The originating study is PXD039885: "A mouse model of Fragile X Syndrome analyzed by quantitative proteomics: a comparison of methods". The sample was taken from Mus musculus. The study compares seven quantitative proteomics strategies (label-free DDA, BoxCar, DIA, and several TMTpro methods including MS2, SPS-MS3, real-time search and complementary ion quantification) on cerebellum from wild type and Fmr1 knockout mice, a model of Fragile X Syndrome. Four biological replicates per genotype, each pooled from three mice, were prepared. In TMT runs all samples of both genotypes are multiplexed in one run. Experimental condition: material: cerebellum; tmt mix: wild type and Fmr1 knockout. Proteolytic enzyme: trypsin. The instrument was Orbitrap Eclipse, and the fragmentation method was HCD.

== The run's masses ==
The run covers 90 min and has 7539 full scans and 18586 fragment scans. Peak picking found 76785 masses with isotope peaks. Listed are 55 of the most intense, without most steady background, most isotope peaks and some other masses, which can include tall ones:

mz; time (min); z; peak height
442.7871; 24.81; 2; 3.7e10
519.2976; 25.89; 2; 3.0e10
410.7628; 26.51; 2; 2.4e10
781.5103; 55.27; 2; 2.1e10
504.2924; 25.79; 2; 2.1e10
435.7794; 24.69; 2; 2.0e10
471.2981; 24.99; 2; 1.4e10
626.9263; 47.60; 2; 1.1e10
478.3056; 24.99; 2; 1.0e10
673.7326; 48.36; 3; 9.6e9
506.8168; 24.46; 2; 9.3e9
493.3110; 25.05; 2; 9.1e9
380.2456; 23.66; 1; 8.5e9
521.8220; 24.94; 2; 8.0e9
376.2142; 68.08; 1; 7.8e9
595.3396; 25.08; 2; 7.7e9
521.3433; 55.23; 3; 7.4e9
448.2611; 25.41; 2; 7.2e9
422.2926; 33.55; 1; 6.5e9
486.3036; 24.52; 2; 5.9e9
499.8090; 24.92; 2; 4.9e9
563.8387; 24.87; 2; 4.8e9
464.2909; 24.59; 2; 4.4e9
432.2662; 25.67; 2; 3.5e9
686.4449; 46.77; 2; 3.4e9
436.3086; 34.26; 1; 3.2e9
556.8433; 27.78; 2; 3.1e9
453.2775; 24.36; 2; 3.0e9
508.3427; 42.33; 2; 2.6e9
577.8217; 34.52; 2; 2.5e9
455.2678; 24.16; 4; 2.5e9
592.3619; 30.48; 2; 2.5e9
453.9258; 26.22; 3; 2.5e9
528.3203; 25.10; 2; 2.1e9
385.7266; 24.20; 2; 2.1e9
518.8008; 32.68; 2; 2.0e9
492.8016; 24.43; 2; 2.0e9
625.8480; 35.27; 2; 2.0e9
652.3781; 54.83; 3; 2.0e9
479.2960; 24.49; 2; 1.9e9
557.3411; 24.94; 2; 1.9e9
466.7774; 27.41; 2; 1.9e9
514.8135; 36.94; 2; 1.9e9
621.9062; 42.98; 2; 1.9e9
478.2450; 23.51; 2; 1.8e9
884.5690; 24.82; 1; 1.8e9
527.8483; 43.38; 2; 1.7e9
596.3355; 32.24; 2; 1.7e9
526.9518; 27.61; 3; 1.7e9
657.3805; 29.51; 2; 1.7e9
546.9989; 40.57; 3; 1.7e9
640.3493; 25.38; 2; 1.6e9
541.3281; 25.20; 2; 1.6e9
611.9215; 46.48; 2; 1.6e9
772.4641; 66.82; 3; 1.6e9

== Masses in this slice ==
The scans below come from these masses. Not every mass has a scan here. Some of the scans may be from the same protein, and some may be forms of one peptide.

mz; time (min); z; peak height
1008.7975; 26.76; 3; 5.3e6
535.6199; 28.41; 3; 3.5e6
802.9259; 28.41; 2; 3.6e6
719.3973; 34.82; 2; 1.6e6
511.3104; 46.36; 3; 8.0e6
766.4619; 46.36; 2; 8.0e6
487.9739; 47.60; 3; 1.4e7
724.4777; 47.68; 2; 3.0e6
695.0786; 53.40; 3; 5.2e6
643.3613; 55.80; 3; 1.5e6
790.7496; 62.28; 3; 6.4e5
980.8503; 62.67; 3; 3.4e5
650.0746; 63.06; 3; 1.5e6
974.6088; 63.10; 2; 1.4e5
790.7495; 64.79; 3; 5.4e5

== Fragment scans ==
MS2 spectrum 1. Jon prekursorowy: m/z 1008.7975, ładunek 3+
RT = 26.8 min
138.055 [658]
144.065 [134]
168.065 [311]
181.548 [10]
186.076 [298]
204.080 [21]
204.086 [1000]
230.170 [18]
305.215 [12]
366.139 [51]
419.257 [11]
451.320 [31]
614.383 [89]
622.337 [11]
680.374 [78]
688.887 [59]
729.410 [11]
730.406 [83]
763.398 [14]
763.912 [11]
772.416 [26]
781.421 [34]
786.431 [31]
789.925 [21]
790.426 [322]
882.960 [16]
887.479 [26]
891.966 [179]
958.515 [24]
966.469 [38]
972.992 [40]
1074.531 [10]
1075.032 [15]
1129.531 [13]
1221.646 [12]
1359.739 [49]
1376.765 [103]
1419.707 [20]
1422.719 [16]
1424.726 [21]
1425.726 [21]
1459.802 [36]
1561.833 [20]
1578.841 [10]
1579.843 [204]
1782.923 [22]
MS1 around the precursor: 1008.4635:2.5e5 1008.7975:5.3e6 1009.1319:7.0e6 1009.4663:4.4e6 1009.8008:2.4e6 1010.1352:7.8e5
Putative peptide: [TMTpro]-NATGDYK[TMTpro] with an N-glycan of about 1648 Da, composition not settled, fairly confident
From: CD166 antigen (Alcam, Q61490)
Matched peaks:
* 138.055 = oxonium HexNAc fragment
* 144.065 = oxonium HexNAc fragment
* 168.065 = oxonium HexNAc-2H2O
* 186.076 = oxonium HexNAc-H2O
* 204.086 = oxonium HexNAc
* 305.215 = intact tag
* 366.139 = oxonium HexHexNAc
* 419.257 = b1
* 451.320 = y1
* 614.383 = y2
* 688.887 = Y0++
* 729.410 = y3
* 786.431 = y4
* 790.426 = Y1++
* 887.479 = y5
* 891.966 = Y2++
* 958.515 = y6
* 972.992 = Y3++
* 1376.765 = Y0
* 1579.843 = Y1
* 1782.923 = Y2

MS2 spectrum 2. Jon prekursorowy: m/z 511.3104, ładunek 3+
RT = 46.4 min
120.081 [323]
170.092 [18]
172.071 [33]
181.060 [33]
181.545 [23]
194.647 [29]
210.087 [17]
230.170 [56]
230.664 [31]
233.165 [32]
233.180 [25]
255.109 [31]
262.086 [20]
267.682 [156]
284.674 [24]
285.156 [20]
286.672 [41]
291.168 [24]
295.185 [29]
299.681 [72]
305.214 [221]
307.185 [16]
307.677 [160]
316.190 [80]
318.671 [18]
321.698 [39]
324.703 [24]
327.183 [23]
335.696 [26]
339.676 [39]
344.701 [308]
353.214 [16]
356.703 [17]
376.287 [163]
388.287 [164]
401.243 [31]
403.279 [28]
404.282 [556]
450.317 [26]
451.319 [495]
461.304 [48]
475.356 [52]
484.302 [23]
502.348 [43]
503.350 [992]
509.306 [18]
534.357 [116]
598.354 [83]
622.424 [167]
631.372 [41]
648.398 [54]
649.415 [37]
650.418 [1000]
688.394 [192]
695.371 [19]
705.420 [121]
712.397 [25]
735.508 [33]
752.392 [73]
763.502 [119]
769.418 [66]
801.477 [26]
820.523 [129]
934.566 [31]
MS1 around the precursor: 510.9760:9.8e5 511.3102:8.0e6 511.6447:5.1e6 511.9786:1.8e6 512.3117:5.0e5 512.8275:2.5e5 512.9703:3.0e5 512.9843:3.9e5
Putative peptide: [TMTpro]-VVFLGNM[Oxidation]K[TMTpro], confident
From: Coronin-2B (Coro2b, Q8BH44)
Matched peaks:
* 120.081 = immonium F
* 172.071 = GN internal
* 262.086 = NM[Oxidation] internal
* 267.682 = y2-CH4SO++
* 285.156 = LGN internal
* 291.168 = y2-NH3++
* 299.681 = y2++
* 305.214 = intact tag
* 324.703 = y3-CH4SO++
* 356.703 = y3++
* 376.287 = a1
* 404.282 = b1
* 451.319 = y1
* 475.356 = a2
* 503.350 = b2
* 534.357 = y2-CH4SO
* 598.354 = y2
* 622.424 = a3
* 648.398 = y3-CH4SO
* 650.418 = b3
* 695.371 = y3-NH3
* 705.420 = y4-CH4SO
* 712.397 = y3
* 735.508 = a4
* 752.392 = y4-NH3
* 763.502 = b4
* 769.418 = y4
* 820.523 = b5
* 934.566 = b6

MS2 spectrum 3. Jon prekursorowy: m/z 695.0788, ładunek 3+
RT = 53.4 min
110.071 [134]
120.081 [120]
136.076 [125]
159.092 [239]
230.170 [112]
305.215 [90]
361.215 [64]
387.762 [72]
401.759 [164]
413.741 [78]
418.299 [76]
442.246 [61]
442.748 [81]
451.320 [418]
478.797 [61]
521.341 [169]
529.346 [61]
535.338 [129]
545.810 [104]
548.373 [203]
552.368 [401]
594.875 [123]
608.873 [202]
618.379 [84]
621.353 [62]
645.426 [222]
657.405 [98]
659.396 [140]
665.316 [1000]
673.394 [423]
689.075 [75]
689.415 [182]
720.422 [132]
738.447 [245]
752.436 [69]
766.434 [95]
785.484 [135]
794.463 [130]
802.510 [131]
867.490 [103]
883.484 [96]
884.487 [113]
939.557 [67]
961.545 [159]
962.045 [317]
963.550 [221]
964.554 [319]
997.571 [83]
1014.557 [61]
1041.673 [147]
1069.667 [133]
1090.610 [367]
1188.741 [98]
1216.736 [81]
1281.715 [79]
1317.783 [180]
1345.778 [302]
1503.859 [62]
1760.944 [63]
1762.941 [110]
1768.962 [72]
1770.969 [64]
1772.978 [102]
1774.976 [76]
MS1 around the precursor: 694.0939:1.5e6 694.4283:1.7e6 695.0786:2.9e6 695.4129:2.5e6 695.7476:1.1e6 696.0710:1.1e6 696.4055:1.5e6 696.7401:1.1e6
Putative peptide: [TMTpro]-IRVEPGLFEWTK[TMTpro], confident
From: Ubiquitin-associated and SH3 domain-containing protein B (Ubash3b, Q8BGG7)
Matched peaks:
* 120.081 = immonium F
* 159.092 = immonium W
* 305.215 = intact tag
* 361.215 = y3-NH3++
* 401.759 = b4++
* 418.299 = b1
* 451.320 = y1
* 478.797 = b6++
* 535.338 = b7++
* 552.368 = y2
* 608.873 = b8++
* 673.394 = b9++
* 689.075 = p-H2O+++
* 689.415 = p-H2O+++ M+1
* 738.447 = y3
* 766.434 = b10++
* 785.484 = b4-NH3
* 802.510 = b4
* 867.490 = y4
* 939.557 = b6-NH3
* 1014.557 = y5
* 1041.673 = a7
* 1069.667 = b7
* 1188.741 = a8
* 1216.736 = b8
* 1281.715 = y8
* 1317.783 = a9
* 1345.778 = b9
Another precursor seems to contribute: [TMTpro]-TSQVYLIVQVPPK[TMTpro], 3+, precursor 694.09. Ions: y2 548.373, b3 621.353, y3 645.426, b4 720.422, b5 883.484

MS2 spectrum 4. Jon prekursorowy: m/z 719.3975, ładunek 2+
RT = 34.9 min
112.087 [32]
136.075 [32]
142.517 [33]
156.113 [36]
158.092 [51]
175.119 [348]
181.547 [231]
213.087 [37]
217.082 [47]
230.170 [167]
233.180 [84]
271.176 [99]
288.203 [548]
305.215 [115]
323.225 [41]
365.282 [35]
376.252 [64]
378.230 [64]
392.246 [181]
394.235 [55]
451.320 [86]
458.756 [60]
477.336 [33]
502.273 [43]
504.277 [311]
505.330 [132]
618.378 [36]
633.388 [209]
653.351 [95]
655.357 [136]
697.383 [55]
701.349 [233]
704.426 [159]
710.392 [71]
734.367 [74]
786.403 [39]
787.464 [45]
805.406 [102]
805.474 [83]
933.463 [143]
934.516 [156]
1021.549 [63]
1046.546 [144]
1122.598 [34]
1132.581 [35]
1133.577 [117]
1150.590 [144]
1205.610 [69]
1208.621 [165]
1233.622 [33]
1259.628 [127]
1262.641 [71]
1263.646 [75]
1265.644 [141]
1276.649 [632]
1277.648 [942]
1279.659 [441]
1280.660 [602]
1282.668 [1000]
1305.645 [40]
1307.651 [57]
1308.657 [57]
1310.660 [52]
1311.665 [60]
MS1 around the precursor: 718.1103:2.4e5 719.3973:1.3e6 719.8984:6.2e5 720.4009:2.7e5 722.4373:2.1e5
Putative peptide: [TMTpro]-SLQATESELR, confident
From: Rootletin (Crocc, Q8CJ40)
Matched peaks:
* 112.087 = immonium R-NH3
* 158.092 = y1-NH3
* 175.119 = y1
* 271.176 = y2-NH3
* 288.203 = y2
* 305.215 = intact tag
* 392.246 = b1
* 477.336 = a2
* 504.277 = y4
* 505.330 = b2
* 633.388 = b3
* 704.426 = b4
* 710.392 = p-H2O++
* 734.367 = y6
* 787.464 = b5-H2O
* 805.406 = y7
* 805.474 = b5
* 933.463 = y8
* 934.516 = b6
* 1021.549 = b7
* 1046.546 = y9
* 1122.598 = a8
* 1132.581 = b8-H2O
* 1150.590 = b8

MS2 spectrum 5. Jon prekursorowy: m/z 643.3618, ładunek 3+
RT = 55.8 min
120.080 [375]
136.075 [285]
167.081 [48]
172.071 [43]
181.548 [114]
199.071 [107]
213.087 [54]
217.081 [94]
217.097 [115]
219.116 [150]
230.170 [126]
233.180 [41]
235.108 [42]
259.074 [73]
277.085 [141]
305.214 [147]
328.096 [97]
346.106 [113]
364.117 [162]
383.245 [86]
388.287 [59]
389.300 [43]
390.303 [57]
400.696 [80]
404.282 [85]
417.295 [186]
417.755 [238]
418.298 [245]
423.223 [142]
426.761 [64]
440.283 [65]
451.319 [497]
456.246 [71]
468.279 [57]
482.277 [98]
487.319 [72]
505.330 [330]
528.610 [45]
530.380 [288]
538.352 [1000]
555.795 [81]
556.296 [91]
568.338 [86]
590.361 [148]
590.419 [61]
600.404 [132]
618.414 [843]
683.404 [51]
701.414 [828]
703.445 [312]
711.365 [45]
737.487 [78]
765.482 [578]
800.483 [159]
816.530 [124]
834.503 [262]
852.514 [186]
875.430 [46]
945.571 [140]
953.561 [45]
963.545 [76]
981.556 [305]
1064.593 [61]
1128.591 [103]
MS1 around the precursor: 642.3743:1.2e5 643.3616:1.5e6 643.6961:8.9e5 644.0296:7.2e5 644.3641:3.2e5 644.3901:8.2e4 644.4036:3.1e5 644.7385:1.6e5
Putative peptide: [TMTpro]-LSLFSEM[Oxidation]VYSK[TMTpro], confident
From: DmX-like protein 1 (Dmxl1, Q6PNC0)
Matched peaks:
* 120.080 = immonium F
* 136.075 = immonium Y
* 199.071 = SE-H2O internal
* 217.081 = SE internal
* 217.097 = FS-H2O internal
* 235.108 = FS internal
* 259.074 = EM[Oxidation]-H2O internal
* 277.085 = EM[Oxidation] internal
* 305.214 = intact tag
* 346.106 = SEM[Oxidation]-H2O internal
* 364.117 = SEM[Oxidation] internal
* 390.303 = a1
* 418.298 = b1
* 451.319 = y1
* 487.319 = b2-H2O
* 505.330 = b2
* 538.352 = y2
* 590.419 = a3
* 600.404 = b3-H2O
* 618.414 = b3
* 683.404 = y3-H2O
* 701.414 = y3
* 737.487 = a4
* 765.482 = b4
* 800.483 = y4
* 834.503 = b5-H2O
* 852.514 = b5
* 953.561 = a6
* 963.545 = b6-H2O
* 981.556 = b6
* 1064.593 = b7-CH4SO
* 1128.591 = b7

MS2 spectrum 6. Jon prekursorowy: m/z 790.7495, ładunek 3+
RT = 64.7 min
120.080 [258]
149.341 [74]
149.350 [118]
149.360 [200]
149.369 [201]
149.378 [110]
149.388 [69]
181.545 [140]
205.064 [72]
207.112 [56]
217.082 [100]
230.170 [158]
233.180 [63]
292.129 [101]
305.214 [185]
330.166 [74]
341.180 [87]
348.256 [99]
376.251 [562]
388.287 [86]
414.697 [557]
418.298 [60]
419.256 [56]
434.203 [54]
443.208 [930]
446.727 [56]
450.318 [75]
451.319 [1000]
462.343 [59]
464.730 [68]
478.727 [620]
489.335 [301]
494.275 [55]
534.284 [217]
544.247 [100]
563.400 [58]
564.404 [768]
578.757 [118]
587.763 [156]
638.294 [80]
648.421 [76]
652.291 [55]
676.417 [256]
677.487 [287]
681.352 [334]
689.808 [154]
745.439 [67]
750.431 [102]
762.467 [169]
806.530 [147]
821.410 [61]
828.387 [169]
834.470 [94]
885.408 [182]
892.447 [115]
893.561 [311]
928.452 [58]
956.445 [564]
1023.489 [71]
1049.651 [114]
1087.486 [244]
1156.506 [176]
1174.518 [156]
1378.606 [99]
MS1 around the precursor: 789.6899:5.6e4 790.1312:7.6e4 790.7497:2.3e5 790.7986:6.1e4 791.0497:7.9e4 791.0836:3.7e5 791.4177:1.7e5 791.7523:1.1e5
Putative peptide: [TMTpro]-NDFM[Oxidation]GAMSFGVSELLK[TMTpro], confident
From: Protein kinase C gamma type (Prkcg, P63318)
Matched peaks:
* 120.080 = immonium F
* 205.064 = M[Oxidation]G internal
* 217.082 = SE internal
* 292.129 = SFG internal
* 305.214 = intact tag
* 330.166 = SEL internal
* 419.256 = b1
* 451.319 = y1
* 534.284 = b2
* 564.404 = y2
* 677.487 = y3
* 681.352 = b3
* 806.530 = y4
* 821.410 = b5-CH4SO
* 828.387 = b4
* 885.408 = b5
* 892.447 = b6-CH4SO
* 893.561 = y5
* 928.452 = a6
* 956.445 = b6
* 1023.489 = b7-CH4SO
* 1049.651 = y7
* 1087.486 = b7
* 1156.506 = b8-H2O
* 1174.518 = b8
* 1378.606 = b10

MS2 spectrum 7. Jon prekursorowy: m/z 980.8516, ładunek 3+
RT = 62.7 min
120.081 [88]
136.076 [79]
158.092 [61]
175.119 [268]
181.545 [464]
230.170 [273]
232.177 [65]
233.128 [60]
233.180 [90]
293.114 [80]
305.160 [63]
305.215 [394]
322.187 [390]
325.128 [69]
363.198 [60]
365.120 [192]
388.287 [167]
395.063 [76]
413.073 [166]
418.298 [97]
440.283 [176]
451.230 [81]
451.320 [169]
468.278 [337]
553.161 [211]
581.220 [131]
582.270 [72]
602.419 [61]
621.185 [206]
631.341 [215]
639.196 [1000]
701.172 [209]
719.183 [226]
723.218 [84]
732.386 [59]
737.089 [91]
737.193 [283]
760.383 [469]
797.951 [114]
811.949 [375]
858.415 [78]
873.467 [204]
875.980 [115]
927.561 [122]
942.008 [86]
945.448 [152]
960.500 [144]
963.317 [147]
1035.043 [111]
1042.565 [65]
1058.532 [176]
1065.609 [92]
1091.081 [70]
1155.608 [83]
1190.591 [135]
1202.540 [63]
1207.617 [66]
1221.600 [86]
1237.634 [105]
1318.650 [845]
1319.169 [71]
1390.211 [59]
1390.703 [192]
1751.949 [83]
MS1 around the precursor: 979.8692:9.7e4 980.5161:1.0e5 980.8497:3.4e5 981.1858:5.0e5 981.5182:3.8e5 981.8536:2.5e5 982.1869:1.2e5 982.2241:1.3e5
Putative peptide: [TMTpro]-YYEISTEK[TMTpro]PYLSYLMEFR, confident
From: Coronin-2B (Coro2b, Q8BH44)
Matched peaks:
* 120.081 = immonium F
* 136.076 = immonium Y
* 158.092 = y1-NH3
* 175.119 = y1
* 293.114 = YE internal
* 305.160 = y2-NH3
* 305.215 = intact tag
* 322.187 = y2
* 440.283 = a1
* 451.230 = y3
* 468.278 = b1
* 582.270 = y4
* 631.341 = b2
* 732.386 = a3
* 760.383 = b3
* 811.949 = b8++
* 858.415 = y6
* 873.467 = b4
* 875.980 = y11++
* 942.008 = b10++
* 945.448 = y7
* 960.500 = b5
* 1058.532 = y8
* 1091.081 = y15++
* 1155.608 = y16++
* 1190.591 = b7
* 1221.600 = y9
* 1318.650 = y10

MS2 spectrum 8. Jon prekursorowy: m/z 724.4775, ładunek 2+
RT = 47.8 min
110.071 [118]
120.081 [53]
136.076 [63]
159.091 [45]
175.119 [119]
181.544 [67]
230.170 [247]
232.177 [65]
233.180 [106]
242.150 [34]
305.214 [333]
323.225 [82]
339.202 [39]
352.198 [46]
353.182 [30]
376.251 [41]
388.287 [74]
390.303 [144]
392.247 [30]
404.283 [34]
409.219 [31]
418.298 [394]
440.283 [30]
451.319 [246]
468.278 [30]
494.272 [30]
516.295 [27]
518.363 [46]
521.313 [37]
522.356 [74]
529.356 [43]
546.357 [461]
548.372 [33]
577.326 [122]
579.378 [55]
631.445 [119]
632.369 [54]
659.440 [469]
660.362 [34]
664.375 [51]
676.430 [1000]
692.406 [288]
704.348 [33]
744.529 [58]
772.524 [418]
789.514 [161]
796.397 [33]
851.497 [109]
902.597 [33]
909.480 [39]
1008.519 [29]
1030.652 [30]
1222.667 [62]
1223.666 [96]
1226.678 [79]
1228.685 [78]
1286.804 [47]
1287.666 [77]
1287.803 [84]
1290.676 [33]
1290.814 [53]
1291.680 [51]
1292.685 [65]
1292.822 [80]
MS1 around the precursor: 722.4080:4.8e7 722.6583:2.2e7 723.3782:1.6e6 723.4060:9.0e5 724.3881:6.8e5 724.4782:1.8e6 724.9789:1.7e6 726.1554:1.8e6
Putative peptide: [TMTpro]-LQIIPGAK[TMTpro], confident
From: DmX-like protein 1 (Dmxl1, Q6PNC0)
Matched peaks:
* 242.150 = QI internal
* 305.214 = intact tag
* 339.202 = IPGA internal
* 390.303 = a1
* 418.298 = b1
* 451.319 = y1
* 518.363 = a2
* 522.356 = y2
* 546.357 = b2
* 579.378 = y3
* 631.445 = a3
* 659.440 = b3
* 676.430 = y4
* 744.529 = a4
* 772.524 = b4
* 789.514 = y5
* 902.597 = y6
* 1030.652 = y7

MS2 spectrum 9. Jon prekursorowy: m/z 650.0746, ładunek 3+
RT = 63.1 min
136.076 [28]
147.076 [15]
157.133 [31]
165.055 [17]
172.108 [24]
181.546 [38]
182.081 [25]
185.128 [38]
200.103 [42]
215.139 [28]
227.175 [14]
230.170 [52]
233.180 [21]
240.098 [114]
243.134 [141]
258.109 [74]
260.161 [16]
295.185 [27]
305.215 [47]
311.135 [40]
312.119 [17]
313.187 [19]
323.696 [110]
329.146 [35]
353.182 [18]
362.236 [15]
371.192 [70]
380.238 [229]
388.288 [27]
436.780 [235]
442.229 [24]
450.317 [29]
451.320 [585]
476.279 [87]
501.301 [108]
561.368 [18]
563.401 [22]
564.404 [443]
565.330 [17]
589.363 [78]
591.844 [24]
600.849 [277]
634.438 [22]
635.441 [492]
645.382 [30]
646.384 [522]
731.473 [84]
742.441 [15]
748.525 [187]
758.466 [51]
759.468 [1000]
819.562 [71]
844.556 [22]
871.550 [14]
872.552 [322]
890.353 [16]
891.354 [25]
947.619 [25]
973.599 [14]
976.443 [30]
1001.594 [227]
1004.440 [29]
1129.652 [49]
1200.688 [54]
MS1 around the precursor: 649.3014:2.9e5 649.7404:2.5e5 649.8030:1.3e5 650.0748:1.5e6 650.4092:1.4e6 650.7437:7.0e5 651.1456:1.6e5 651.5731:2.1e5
Putative peptide: [TMTpro]-GNLGLLEQAIALK[TMTpro], confident
From: Myelin transcription factor 1 (Myt1, Q8CFC2)
Matched peaks:
* 157.133 = AI-CO internal
* 172.108 = QA-CO internal
* 185.128 = AI internal
* 200.103 = QA internal
* 215.139 = LE-CO internal
* 227.175 = LL internal
* 240.098 = EQ-H2O internal
* 243.134 = LE internal
* 258.109 = EQ internal
* 305.215 = intact tag
* 311.135 = EQA-H2O internal
* 313.187 = QAI internal
* 329.146 = EQA internal
* 353.182 = LEQ-H2O internal
* 362.236 = b1
* 371.192 = LEQ internal
* 442.229 = LEQA internal
* 451.320 = y1
* 476.279 = b2
* 561.368 = a3
* 564.404 = y2
* 589.363 = b3
* 635.441 = y3
* 646.384 = b4
* 731.473 = a5
* 742.441 = b5-NH3
* 748.525 = y4
* 759.468 = b5
* 819.562 = y5
* 844.556 = a6
* 872.552 = b6
* 947.619 = y6
* 973.599 = a7
* 1001.594 = b7
* 1129.652 = b8
* 1200.688 = b9

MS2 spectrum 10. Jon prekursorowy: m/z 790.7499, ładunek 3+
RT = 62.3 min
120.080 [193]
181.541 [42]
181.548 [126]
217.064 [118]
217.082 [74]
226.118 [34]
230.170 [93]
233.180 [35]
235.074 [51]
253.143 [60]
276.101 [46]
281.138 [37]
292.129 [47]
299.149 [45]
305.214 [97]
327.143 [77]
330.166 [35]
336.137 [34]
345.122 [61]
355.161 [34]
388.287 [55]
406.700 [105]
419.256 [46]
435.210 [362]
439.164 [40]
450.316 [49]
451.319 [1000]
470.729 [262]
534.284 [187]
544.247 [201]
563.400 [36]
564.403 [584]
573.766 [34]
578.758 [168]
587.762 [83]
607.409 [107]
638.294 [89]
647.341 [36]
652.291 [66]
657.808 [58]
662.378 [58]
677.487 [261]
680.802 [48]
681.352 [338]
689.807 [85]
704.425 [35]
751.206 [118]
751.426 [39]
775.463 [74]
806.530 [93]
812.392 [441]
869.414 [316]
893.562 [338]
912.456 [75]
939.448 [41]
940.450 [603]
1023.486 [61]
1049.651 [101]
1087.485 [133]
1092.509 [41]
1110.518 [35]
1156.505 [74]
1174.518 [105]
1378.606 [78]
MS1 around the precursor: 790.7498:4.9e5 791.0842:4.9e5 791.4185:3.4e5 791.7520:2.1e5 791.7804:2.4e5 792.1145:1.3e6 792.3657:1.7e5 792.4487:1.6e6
The same precursor as scan 6, but 2 min earlier. A modification may sit on another residue here, which would move the fragments between the two sites. Recurring here: scan 6's b8, b10, y1, y2, y3, y4, y5 and y7.
Putative peptide: [TMTpro]-NDFMGAM[Oxidation]SFGVSELLK[TMTpro], confident
From: Protein kinase C gamma type (Prkcg, P63318)
Matched peaks:
* 120.080 = immonium F
* 217.064 = M[Oxidation]S-H2O internal
* 217.082 = SE internal
* 235.074 = M[Oxidation]S internal
* 276.101 = GAM[Oxidation] internal
* 292.129 = SFG internal
* 305.214 = intact tag
* 330.166 = SEL internal
* 336.137 = FMG internal
* 419.256 = b1
* 439.164 = M[Oxidation]SFG internal
* 451.319 = y1
* 534.284 = b2
* 564.403 = y2
* 677.487 = y3
* 681.352 = b3
* 806.530 = y4
* 812.392 = b4
* 869.414 = b5
* 893.562 = y5
* 912.456 = a6
* 940.450 = b6
* 1023.486 = b7-CH4SO
* 1049.651 = y7
* 1087.485 = b7
* 1110.518 = b8-CH4SO
* 1156.505 = b8-H2O
* 1174.518 = b8
* 1378.606 = b10

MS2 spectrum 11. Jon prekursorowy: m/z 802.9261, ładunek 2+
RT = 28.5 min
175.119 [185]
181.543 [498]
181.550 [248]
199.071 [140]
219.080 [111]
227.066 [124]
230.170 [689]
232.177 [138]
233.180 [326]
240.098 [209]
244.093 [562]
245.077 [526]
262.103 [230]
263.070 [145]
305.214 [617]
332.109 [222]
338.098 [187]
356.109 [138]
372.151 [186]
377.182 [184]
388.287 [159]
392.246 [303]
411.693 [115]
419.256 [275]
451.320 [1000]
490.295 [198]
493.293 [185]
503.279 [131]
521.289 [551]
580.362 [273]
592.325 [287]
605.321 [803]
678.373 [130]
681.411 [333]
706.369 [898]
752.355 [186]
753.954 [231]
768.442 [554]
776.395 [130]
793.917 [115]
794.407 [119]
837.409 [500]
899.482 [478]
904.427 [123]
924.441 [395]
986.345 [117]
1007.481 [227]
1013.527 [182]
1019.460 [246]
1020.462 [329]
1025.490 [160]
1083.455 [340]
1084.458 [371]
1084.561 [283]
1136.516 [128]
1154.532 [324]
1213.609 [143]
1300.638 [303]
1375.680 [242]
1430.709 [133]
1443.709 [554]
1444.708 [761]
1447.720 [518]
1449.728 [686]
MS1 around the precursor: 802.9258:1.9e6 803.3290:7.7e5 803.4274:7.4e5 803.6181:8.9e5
Putative peptide: [TMTpro]-SEANMSTEK[TMTpro], confident
From: SAFB-like transcription modulator (Sltm, Q8CH25)
Matched peaks:
* 305.214 = intact tag
* 392.246 = b1
* 451.320 = y1
* 493.293 = a2
* 503.279 = b2-H2O
* 521.289 = b2
* 580.362 = y2
* 592.325 = b3
* 678.373 = a4
* 681.411 = y3
* 706.369 = b4
* 768.442 = y4
* 793.917 = p-H2O++
* 794.407 = p-NH3++
* 837.409 = b5
* 899.482 = y5
* 924.441 = b6
* 1007.481 = b7-H2O
* 1013.527 = y6
* 1025.490 = b7
* 1084.561 = y7
* 1136.516 = b8-H2O
* 1154.532 = b8
* 1213.609 = y8

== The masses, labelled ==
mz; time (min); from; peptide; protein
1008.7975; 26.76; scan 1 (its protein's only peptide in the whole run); [TMTpro]-NATGDYK[TMTpro] plus an N-glycan near 1648 Da; its composition is open; Alcam (rests on one peptide)
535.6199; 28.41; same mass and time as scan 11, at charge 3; [TMTpro]-SEANMSTEK[TMTpro]; Sltm
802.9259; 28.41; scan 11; [TMTpro]-SEANMSTEK[TMTpro]; Sltm
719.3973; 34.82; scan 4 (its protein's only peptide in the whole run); [TMTpro]-SLQATESELR; Crocc (rests on one peptide)
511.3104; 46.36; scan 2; [TMTpro]-VVFLGNM[Oxidation]K[TMTpro]; Coro2b
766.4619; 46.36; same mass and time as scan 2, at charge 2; [TMTpro]-VVFLGNM[Oxidation]K[TMTpro]; Coro2b
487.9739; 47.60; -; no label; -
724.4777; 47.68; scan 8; [TMTpro]-LQIIPGAK[TMTpro]; Dmxl1
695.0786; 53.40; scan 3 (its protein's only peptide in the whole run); [TMTpro]-IRVEPGLFEWTK[TMTpro]; Ubash3b (rests on one peptide)
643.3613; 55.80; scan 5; [TMTpro]-LSLFSEM[Oxidation]VYSK[TMTpro]; Dmxl1
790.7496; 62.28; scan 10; [TMTpro]-NDFMGAM[Oxidation]SFGVSELLK[TMTpro]; Prkcg
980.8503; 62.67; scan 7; [TMTpro]-YYEISTEK[TMTpro]PYLSYLMEFR; Coro2b
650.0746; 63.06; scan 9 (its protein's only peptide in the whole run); [TMTpro]-GNLGLLEQAIALK[TMTpro]; Myt1 (rests on one peptide)
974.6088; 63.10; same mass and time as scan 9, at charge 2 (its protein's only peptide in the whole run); [TMTpro]-GNLGLLEQAIALK[TMTpro]; Myt1 (rests on one peptide)
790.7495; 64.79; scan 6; [TMTpro]-NDFM[Oxidation]GAMSFGVSELLK[TMTpro]; Prkcg

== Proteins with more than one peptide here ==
- Scans 2 and 7: 2 peptides of Coronin-2B (Coro2b, Q8BH44). These scans cover residues 228-235 and 297-314 of its 480 residues.
- Scans 5 and 8: 2 peptides of DmX-like protein 1 (Dmxl1, Q6PNC0). These scans cover residues 47-54 and 941-951 of its 3013 residues.